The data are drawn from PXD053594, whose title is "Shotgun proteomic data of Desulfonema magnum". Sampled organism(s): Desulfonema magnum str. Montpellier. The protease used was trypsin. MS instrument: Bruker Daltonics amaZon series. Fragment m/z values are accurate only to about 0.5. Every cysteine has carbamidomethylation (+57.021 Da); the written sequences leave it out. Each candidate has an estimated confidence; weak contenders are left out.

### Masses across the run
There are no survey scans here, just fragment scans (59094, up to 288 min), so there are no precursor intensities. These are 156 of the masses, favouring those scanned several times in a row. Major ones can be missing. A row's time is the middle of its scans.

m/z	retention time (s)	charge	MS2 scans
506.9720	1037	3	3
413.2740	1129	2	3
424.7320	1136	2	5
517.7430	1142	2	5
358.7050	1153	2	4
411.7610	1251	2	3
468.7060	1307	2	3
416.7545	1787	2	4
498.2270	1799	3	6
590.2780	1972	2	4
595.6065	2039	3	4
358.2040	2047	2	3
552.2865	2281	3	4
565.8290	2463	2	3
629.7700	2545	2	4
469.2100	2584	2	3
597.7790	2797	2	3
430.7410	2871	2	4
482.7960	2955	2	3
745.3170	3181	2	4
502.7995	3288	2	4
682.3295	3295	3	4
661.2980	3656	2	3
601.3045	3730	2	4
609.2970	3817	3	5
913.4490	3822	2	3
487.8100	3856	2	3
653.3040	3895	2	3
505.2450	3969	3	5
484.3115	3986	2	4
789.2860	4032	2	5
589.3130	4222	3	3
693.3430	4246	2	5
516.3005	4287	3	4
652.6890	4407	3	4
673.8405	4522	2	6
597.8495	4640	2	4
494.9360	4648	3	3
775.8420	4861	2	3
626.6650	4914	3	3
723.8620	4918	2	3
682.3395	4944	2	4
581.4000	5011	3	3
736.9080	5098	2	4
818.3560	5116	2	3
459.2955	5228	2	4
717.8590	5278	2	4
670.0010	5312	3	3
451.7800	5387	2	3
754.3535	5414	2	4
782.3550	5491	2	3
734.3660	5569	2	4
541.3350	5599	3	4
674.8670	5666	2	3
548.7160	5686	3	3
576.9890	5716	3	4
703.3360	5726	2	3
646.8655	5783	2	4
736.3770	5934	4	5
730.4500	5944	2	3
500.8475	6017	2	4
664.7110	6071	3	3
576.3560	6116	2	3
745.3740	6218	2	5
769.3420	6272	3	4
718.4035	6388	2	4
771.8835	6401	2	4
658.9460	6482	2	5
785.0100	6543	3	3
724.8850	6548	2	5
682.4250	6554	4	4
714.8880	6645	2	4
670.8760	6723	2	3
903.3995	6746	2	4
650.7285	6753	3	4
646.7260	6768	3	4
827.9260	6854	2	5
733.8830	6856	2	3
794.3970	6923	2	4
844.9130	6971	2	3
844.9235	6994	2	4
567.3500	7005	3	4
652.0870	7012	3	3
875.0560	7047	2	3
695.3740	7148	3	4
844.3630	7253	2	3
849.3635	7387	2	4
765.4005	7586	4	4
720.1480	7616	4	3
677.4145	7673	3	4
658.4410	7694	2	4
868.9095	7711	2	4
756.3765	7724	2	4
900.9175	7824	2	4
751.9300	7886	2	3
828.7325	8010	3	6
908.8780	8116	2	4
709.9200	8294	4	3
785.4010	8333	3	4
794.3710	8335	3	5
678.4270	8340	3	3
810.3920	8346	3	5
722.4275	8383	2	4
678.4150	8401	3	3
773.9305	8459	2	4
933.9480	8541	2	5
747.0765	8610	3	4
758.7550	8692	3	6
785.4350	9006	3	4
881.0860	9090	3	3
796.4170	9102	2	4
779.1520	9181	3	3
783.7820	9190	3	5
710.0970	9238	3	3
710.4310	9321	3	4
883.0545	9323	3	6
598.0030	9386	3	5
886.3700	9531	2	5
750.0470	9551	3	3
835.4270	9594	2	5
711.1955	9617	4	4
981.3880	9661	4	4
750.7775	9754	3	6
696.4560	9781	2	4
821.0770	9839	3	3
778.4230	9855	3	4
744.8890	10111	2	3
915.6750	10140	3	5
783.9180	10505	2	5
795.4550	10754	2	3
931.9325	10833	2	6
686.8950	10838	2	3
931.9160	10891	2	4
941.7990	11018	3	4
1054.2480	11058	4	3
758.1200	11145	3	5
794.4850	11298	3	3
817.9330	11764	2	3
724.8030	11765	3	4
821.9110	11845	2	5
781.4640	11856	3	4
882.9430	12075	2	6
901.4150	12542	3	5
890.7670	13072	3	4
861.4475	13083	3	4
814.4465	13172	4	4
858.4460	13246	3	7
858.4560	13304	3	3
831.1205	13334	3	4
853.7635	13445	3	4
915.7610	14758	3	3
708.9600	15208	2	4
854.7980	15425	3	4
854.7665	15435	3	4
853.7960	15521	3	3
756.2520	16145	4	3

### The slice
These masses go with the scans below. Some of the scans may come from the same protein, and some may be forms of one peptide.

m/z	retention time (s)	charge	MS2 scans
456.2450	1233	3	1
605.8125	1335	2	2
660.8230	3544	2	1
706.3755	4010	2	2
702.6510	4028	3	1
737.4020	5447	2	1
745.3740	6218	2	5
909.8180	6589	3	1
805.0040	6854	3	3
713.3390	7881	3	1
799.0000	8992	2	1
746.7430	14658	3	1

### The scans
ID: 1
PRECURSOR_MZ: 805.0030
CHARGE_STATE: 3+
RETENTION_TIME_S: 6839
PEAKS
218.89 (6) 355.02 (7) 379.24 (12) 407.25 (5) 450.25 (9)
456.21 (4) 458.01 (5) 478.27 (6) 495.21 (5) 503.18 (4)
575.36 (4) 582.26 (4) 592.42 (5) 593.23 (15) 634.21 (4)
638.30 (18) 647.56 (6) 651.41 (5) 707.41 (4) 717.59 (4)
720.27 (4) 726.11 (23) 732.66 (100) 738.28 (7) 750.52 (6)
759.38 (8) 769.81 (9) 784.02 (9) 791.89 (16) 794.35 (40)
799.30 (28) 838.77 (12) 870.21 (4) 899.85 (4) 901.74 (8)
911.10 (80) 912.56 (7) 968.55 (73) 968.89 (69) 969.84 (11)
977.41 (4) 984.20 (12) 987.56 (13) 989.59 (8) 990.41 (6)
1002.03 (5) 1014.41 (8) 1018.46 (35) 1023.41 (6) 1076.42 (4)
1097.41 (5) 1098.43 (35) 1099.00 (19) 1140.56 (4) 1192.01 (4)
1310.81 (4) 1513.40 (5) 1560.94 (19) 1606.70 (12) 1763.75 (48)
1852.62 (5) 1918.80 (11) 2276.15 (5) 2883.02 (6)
Fragment assignments: 575.36 = y(5); 738.28 = y(6); 407.25 = y(10)^3+; 638.30 = y(11)^2+; 769.81 = y(13)^2+; 1763.75 = y(15); 911.10 = y(16)^2+; 968.55 = y(17)^2+; 732.66 = y(19)^3+; 379.24 = b(3); 478.27 = b(4); 593.23 = b(5); 1023.41 = b(9); 1560.94 = b(14); 838.77 = b(15)^2+; 977.41 = b(17)^2+; 720.27 = y(6)-18; 1918.80 = y(17)-17; 450.25 = a(4); 1098.43 = b(19)^2+ or y(19)^2+; 799.30 = parent-18^3+
Assignment: FACVDGPEFDGHEVDYDELAK
ID confidence: almost certain
Also possible: none

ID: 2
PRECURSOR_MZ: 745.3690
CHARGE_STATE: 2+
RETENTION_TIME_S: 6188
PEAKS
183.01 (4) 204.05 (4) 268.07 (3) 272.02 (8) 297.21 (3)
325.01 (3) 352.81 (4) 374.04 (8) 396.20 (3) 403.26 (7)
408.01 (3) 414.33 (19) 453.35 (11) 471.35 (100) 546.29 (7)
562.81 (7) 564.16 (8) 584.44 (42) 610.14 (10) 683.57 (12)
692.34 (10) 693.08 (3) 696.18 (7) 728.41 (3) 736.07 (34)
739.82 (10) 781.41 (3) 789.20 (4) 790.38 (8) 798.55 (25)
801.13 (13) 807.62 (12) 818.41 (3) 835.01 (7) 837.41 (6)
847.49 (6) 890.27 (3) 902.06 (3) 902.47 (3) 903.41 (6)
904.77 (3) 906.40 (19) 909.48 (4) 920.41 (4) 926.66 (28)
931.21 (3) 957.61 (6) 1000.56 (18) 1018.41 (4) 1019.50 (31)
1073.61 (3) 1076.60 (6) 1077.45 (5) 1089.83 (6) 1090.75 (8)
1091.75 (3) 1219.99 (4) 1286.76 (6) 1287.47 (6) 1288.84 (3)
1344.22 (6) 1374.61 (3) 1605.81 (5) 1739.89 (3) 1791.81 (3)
Fragment assignments: 204.05 = y(2); 414.33 = y(4); 471.35 = y(5); 584.44 = y(6); 683.57 = y(7); 798.55 = y(8); 926.66 = y(9); 610.14 = y(11)^2+; 564.16 = b(5); 692.34 = b(6); 906.40 = b(8); 1019.50 = b(9); 1076.60 = b(10); 1286.76 = b(12); 453.35 = y(5)-18; 781.41 = y(8)-17; 909.48 = y(9)-17; 546.29 = b(5)-18; 790.38 = b(7)-17; 736.07 = parent-18^2+; 1077.45 = b(10) 13C
Assignment: VGDEYQDVIGPLGK
ID confidence: almost certain
Also possible: none

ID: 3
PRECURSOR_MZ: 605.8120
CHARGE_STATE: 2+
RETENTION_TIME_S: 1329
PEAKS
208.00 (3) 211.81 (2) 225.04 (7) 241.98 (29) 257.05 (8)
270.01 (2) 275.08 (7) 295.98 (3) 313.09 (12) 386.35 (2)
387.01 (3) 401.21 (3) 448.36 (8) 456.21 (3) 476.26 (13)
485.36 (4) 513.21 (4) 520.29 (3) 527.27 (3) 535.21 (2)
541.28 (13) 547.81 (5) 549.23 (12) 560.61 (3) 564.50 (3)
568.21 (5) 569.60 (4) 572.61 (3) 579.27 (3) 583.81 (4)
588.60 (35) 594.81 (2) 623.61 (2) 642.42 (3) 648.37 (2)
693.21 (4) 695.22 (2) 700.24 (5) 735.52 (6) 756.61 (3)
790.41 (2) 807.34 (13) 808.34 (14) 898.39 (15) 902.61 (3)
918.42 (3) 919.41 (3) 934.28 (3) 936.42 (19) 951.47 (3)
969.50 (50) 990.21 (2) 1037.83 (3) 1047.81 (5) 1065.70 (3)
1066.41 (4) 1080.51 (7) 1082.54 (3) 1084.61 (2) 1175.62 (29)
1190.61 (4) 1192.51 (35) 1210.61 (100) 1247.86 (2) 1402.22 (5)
Fragment assignments: 275.08 = y(2); 648.37 = y(5); 735.52 = y(6); 898.39 = y(7); 969.50 = y(8); 485.36 = y(8)^2+; 549.23 = y(9)^2+; 241.98 = b(2); 313.09 = b(3); 476.26 = b(4); 807.34 = b(7); 936.42 = b(8); 386.35 = y(3)-18; 951.47 = y(8)-18; 1080.51 = y(9)-17; 225.04 = b(2)-17; 790.41 = b(7)-17; 918.42 = b(8)-18; 919.41 = b(8)-17; 448.36 = a(4)
Assignment: LQAYSEDEKK
ID confidence: almost certain
Also possible: none

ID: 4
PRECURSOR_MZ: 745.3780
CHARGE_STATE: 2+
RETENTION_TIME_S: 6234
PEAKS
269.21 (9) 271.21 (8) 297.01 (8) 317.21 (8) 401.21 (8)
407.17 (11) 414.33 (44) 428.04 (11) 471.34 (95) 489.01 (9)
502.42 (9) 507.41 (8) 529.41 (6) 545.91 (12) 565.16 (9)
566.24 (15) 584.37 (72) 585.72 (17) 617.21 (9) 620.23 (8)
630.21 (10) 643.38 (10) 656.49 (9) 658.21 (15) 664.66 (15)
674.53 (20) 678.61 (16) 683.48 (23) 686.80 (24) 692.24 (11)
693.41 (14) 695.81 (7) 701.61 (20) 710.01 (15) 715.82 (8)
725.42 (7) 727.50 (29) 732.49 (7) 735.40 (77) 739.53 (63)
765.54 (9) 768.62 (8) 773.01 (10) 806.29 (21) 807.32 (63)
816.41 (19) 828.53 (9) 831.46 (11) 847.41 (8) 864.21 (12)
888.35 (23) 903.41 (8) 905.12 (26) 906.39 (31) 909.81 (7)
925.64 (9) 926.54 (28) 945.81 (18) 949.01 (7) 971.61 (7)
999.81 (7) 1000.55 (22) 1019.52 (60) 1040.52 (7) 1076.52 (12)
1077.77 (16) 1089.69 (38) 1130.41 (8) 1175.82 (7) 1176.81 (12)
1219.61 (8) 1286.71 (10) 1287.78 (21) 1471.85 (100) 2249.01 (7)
Same precursor as scan 2. Shared peaks include that scan's b(9), b(10), b(12), y(4), y(5), y(6), y(7) and y(9).
Fragment assignments: 317.21 = y(3); 414.33 = y(4); 471.34 = y(5); 584.37 = y(6); 683.48 = y(7); 926.54 = y(9); 1089.69 = y(10); 695.81 = y(13)^2+; 401.21 = b(4); 692.24 = b(6); 807.32 = b(7); 906.39 = b(8); 1019.52 = b(9); 1076.52 = b(10); 1286.71 = b(12); 888.35 = b(8)-18
Assignment: VGDEYQDVIGPLGK
ID confidence: almost certain
Also possible: none

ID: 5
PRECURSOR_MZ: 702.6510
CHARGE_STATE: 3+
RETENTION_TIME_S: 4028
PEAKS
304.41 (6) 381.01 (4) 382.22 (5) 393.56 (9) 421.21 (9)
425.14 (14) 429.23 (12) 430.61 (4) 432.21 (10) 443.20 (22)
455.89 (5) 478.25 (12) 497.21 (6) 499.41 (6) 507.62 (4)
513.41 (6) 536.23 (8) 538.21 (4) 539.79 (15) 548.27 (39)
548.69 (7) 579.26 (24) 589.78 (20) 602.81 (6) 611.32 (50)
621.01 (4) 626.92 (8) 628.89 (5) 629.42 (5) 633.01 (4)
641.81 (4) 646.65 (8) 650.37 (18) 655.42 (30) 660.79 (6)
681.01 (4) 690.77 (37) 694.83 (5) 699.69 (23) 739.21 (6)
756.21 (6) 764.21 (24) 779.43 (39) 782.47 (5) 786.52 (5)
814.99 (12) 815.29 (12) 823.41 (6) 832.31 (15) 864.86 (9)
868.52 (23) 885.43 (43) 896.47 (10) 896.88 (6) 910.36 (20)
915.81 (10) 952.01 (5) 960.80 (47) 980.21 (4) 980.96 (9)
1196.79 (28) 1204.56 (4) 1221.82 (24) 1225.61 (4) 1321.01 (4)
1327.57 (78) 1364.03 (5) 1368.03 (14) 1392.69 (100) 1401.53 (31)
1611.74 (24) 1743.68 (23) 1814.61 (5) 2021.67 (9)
Fragment assignments: 478.25 = y(4); 579.26 = y(5); 779.43 = y(7); 910.36 = y(8); 455.89 = y(8)^2+; 1221.82 = y(11); 611.32 = y(11)^2+; 660.79 = y(12)^2+; 739.21 = y(13)^2+; 536.23 = y(14)^3+; 832.31 = y(15)^2+; 896.47 = y(16)^2+; 960.80 = y(17)^2+; 786.52 = b(7); 393.56 = b(7)^2+; 885.43 = b(8); 443.20 = b(8)^2+; 548.27 = b(10)^2+; 1196.79 = b(11); 1327.57 = b(12); 699.69 = b(13)^2+; 764.21 = b(14)^2+; 814.99 = b(15)^2+; 1743.68 = b(16); 915.81 = b(17)^2+; 497.21 = y(9)-18^2+; 1204.56 = y(11)-17; 952.01 = y(17)-18^2+; 868.52 = b(8)-17; 589.78 = b(11)-18^2+; 655.42 = b(12)-18^2+; 690.77 = b(13)-18^2+; 1611.74 = b(15)-17
Assignment: ANEEGERVPLTMAETDSEK
ID confidence: almost certain
Also possible: none

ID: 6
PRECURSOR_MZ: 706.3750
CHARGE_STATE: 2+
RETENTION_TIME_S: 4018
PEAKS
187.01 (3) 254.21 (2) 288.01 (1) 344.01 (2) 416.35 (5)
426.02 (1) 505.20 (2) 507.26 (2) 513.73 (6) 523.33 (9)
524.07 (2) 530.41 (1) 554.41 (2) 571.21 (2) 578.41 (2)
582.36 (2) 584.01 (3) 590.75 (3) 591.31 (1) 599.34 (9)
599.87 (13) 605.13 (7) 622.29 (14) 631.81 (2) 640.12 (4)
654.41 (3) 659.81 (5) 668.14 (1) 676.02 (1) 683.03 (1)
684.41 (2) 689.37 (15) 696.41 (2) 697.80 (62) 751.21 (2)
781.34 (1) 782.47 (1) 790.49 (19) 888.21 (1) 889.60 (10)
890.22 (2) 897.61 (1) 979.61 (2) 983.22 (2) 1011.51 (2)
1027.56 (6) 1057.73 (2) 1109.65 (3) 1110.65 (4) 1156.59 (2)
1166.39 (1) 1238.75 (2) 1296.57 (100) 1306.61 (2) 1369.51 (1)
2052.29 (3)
Fragment assignments: 416.35 = y(4); 689.37 = y(6); 790.49 = y(7); 889.60 = y(8); 513.73 = y(9)^2+; 571.21 = y(10)^2+; 599.34 = y(11)^2+; 1296.57 = y(12); 523.33 = b(5); 622.29 = b(6); 1109.65 = b(10); 584.01 = b(11)^2+; 640.12 = y(12)-18^2+; 254.21 = b(3)-18; 979.61 = b(9)-17; 697.80 = parent-18^2+
Assignment: DVGNHVTCIIGAR
ID confidence: almost certain
Also possible: none

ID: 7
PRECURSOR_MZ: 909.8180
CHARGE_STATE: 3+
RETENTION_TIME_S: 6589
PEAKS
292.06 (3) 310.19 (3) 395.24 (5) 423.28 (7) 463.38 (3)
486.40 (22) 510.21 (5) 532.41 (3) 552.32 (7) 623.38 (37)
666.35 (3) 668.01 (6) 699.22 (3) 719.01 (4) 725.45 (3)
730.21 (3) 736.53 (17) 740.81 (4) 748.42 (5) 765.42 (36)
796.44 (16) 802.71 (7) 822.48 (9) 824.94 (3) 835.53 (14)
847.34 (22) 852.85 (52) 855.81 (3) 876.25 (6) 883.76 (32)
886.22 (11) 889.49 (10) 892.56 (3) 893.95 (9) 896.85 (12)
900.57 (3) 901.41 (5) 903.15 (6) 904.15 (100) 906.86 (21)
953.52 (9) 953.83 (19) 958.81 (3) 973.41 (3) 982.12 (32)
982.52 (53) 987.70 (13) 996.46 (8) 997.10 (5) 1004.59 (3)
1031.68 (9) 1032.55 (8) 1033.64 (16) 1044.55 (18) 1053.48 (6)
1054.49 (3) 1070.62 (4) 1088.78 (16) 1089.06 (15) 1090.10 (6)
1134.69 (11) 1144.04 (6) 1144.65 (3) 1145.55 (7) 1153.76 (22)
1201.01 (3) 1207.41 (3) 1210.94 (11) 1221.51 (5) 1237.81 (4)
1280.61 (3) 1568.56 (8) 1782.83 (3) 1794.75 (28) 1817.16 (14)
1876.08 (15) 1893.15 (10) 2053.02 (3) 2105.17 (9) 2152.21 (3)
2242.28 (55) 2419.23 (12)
Fragment assignments: 486.40 = y(4); 623.38 = y(5); 736.53 = y(6); 835.53 = y(7); 906.86 = y(8); 668.01 = y(14)^2+; 847.34 = y(17)^2+; 896.85 = y(18)^2+; 953.83 = y(19)^2+; 982.52 = y(20)^2+; 1031.68 = y(21)^2+; 1088.78 = y(22)^2+; 852.85 = y(25)^3+; 886.22 = y(26)^3+; 310.19 = b(3); 423.28 = b(4); 552.32 = b(5); 666.35 = b(6); 765.42 = b(7); 822.48 = b(8); 1134.69 = b(11); 1893.15 = b(20); 996.46 = b(21)^2+; 2105.17 = b(22); 1053.48 = b(22)^2+; 2242.28 = b(23); 889.49 = y(8)-17; 395.24 = a(4); 987.70 = y(9)-18 or b(21)-18^2+; 904.15 = parent-18^3+
Assignment: ATHLENVGNVVCVGGGTGVAVLHPITR
ID confidence: almost certain
Also possible: none

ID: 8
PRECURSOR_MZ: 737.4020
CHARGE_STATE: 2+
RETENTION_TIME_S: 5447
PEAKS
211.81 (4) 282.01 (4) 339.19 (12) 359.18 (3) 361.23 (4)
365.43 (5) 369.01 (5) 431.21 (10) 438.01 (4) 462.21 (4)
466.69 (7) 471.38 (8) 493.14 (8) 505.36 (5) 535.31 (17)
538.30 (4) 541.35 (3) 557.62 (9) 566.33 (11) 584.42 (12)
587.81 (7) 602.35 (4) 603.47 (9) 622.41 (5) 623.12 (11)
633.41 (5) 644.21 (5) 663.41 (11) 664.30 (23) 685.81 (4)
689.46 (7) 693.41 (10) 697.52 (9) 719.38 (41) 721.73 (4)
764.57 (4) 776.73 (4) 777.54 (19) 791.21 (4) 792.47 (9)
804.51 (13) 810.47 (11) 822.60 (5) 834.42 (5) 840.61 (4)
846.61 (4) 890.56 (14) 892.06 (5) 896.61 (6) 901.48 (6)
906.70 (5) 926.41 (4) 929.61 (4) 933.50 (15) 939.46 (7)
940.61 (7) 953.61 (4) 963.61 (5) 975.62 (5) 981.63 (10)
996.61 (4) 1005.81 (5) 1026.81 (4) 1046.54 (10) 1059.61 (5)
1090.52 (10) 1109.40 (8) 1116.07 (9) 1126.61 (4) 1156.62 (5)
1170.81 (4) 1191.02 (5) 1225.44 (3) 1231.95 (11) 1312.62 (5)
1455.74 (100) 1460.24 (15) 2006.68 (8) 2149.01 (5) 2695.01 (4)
Fragment assignments: 535.31 = y(4); 664.30 = y(5); 777.54 = y(6); 890.56 = y(7); 471.38 = b(4); 584.42 = b(5); 697.52 = b(6); 810.47 = b(7); 566.33 = b(5)-18; 792.47 = b(7)-18
Assignment: NKDLLILEEQMK
ID confidence: almost certain
Also possible: none

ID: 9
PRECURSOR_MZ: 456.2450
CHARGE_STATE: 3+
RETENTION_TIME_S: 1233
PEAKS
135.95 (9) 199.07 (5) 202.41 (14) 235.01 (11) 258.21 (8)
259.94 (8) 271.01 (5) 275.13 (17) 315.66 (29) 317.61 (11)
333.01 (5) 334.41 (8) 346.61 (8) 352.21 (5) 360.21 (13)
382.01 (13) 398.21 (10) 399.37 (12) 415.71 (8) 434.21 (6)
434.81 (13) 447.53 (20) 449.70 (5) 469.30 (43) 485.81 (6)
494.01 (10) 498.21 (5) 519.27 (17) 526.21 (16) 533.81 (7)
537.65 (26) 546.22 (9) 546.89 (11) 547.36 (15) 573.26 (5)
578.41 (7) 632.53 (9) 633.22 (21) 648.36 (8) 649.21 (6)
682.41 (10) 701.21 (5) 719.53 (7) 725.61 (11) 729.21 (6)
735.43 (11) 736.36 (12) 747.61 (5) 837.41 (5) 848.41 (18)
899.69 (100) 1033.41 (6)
Against scan 3, the neutral mass is about 156.10 Da heavier. Shared peaks include that scan's y(2), y(5) and y(6). Shifted by that mass: that scan's b(2) to 398.21 (b(3) here), b(3) to 469.30 (b(4) here).
Fragment assignments: 275.13 = y(2); 519.27 = y(4); 648.36 = y(5); 735.43 = y(6); 449.70 = y(7)^2+; 398.21 = b(3); 469.30 = b(4); 360.21 = b(6)^2+; 848.41 = b(7); 546.89 = b(9)^2+; 258.21 = y(2)-17; 315.66 = y(5)-18^2+; 415.71 = b(7)-18^2+
Assignment: RLQAYSEDEKK
ID confidence: almost certain
Also possible: none

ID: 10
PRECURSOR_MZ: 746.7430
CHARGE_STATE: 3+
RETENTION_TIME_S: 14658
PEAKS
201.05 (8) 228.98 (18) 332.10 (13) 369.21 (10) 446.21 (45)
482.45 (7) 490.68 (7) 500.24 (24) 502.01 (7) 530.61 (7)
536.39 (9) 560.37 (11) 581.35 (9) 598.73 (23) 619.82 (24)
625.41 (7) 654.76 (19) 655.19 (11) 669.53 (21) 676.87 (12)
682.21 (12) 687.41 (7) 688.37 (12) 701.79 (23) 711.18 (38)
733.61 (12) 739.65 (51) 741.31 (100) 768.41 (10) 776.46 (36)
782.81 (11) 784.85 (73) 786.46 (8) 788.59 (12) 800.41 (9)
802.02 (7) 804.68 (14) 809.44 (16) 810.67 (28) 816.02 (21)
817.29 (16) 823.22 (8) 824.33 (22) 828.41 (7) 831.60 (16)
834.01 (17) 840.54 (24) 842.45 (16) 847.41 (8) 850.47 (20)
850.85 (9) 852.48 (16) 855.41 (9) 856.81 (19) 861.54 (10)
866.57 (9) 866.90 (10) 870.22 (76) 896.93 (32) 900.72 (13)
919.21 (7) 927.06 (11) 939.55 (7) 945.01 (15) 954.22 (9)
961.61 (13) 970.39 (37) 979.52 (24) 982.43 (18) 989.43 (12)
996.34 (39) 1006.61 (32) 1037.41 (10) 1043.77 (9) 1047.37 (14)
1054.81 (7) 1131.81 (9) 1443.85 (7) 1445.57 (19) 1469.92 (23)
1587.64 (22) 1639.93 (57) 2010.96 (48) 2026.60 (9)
Fragment assignments: 332.10 = y(3); 446.21 = y(4); 850.47 = y(8); 979.52 = y(9); 490.68 = y(9)^2+; 598.73 = y(11)^2+; 654.76 = y(12)^2+; 711.18 = y(13)^2+; 784.85 = y(14)^2+; 1639.93 = y(15); 870.22 = y(16)^2+; 970.39 = y(18)^2+; 228.98 = b(2); 500.24 = b(5); 817.29 = b(8); 1043.77 = b(10); 1445.57 = b(14); 840.54 = b(16)^2+; 896.93 = b(17)^2+; 954.22 = b(18)^2+; 982.43 = b(19)^2+; 369.21 = b(4)-18; 482.45 = b(5)-18; 581.35 = b(6)-18; 831.60 = b(16)-18^2+; 945.01 = b(18)-18^2+; 201.05 = a(2)
Assignment: DIASLVAFIISEEGAYINGQK
ID confidence: almost certain
Also possible: none

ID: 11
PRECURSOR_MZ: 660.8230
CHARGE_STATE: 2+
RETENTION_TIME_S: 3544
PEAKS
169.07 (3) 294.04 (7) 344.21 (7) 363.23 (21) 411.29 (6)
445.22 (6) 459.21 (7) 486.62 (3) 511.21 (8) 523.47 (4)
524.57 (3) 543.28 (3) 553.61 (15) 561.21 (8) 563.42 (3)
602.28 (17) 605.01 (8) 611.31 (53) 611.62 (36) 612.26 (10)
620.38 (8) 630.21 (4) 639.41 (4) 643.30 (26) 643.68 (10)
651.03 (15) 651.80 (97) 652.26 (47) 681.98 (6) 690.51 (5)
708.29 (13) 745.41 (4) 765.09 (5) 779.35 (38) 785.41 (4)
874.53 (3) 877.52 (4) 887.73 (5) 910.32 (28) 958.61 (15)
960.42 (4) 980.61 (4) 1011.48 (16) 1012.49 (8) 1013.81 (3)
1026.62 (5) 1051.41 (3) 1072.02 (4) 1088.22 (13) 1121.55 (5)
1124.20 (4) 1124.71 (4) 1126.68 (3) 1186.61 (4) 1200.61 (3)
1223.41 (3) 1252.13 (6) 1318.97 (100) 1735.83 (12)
Compared with scan 5, this peptide measures about 785.30 Da lighter. Shared peaks include scan 5's y(7), y(8) and y(11)^2+. Shifted by that mass: that scan's b(11) to 411.29 (b(4) here), b(16) to 958.61 (b(9) here).
Fragment assignments: 363.23 = y(3); 708.29 = y(6); 779.35 = y(7); 910.32 = y(8); 1011.48 = y(9); 611.31 = y(11)^2+; 411.29 = b(4); 958.61 = b(9); 561.21 = y(5)-18; 602.28 = y(11)-18^2+; 169.07 = a(2); 651.80 = parent-18^2+; 1012.49 = y(9) 13C
Assignment: VPLTMAETDSEK
ID confidence: almost certain
Also possible: none

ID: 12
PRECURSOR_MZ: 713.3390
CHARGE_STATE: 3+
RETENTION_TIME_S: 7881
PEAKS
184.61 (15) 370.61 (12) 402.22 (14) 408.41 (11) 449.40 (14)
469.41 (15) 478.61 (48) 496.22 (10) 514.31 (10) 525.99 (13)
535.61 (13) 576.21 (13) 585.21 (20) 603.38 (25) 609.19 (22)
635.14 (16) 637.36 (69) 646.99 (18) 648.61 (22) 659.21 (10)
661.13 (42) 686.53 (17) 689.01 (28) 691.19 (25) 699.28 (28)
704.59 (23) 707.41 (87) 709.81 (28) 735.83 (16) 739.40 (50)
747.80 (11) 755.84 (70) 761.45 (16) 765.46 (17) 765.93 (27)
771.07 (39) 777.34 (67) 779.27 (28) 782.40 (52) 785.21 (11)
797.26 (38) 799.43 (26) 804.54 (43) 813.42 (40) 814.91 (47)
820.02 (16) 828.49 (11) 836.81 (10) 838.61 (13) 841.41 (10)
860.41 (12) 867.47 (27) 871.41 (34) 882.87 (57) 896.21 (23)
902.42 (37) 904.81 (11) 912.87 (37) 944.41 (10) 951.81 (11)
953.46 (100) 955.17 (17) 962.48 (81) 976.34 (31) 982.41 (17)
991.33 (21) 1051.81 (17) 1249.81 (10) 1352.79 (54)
Fragment assignments: 609.19 = y(5); 370.61 = y(6)^2+; 797.26 = y(7); 955.17 = y(9); 535.61 = y(10)^2+; 585.21 = y(11)^2+; 755.84 = y(14)^2+; 912.87 = y(17)^2+; 962.48 = y(18)^2+; 514.31 = b(5); 838.61 = b(8); 765.46 = b(15)^2+; 902.42 = b(18)^2+; 982.41 = b(19)^2+; 779.27 = y(7)-18; 496.22 = b(5)-18; 525.99 = b(10)-18^2+
Assignment: TIVSLNPIMVDGTGMCGGCR
ID confidence: almost certain
Also possible: none

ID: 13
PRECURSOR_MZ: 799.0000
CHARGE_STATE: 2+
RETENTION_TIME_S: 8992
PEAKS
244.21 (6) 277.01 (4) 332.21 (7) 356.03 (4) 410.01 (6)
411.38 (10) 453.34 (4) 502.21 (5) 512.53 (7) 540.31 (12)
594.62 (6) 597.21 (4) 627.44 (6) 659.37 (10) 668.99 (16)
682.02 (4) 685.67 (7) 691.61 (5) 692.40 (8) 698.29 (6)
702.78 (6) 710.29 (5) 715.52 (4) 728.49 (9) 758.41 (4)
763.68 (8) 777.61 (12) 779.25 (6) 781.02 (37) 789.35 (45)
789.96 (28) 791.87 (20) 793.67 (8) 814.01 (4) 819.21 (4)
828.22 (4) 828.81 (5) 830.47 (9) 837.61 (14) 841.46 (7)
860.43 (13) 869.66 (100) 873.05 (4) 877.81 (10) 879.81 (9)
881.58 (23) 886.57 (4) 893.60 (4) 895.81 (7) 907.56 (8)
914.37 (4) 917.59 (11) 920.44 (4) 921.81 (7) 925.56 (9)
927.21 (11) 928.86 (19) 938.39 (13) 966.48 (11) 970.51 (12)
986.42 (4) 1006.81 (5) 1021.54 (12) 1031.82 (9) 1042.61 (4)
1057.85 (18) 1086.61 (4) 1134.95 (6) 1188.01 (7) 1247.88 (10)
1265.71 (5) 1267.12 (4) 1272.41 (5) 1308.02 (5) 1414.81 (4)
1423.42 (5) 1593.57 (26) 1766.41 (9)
Fragment assignments: 332.21 = y(3); 659.37 = y(6); 869.66 = y(8); 970.51 = y(9); 1057.85 = y(10); 411.38 = b(4); 540.31 = b(5); 627.44 = b(6); 728.49 = b(7); 938.39 = b(9); 1265.71 = b(12); 244.21 = y(2)-17; 710.29 = b(7)-18; 920.44 = b(9)-18; 1021.54 = b(10)-18; 1247.88 = b(12)-18; 789.96 = parent-18^2+
Assignment: LLALESTPLTLIANK
ID confidence: almost certain
Also possible: none

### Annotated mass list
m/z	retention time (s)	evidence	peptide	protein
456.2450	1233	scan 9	RLQAYSEDEKK	Oxidoreductase domain-containing protein (A0A975BTD4)
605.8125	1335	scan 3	LQAYSEDEKK	Oxidoreductase domain-containing protein (A0A975BTD4)
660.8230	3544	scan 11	VPLTMAETDSEK	Oxidoreductase domain-containing protein (A0A975BTD4)
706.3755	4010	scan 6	DVGNHVTCIIGAR	Oxidoreductase domain-containing protein (A0A975BTD4)
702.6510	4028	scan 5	ANEEGERVPLTMAETDSEK	Oxidoreductase domain-containing protein (A0A975BTD4)
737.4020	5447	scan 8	NKDLLILEEQMK	Oxidoreductase domain-containing protein (A0A975BTD4)
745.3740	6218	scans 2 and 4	VGDEYQDVIGPLGK	Oxidoreductase domain-containing protein (A0A975BTD4)
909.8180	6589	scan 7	ATHLENVGNVVCVGGGTGVAVLHPITR	Oxidoreductase domain-containing protein (A0A975BTD4)
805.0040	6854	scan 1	FACVDGPEFDGHEVDYDELAK	Oxidoreductase domain-containing protein (A0A975BTD4)
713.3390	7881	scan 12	TIVSLNPIMVDGTGMCGGCR	Oxidoreductase domain-containing protein (A0A975BTD4)
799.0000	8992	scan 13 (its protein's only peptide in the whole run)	LLALESTPLTLIANK	Acetyl-CoA hydrolase/transferase family protein, GNAT domain-containing (A0A975GSS6) (rests on one peptide)
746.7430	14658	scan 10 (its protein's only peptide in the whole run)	DIASLVAFIISEEGAYINGQK	Reductase domain-containing protein (A0A975GM36) (rests on one peptide)

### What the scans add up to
- Scans 1, 2, 3, 4, 5, 6, 7, 8, 9, 11 and 12: 10 peptides of Oxidoreductase domain-containing protein (dnm_073740, A0A975BTD4). These scans cover residues 39-57, 79-119, 123-147, 208-227 and 236-267 of its 278 residues.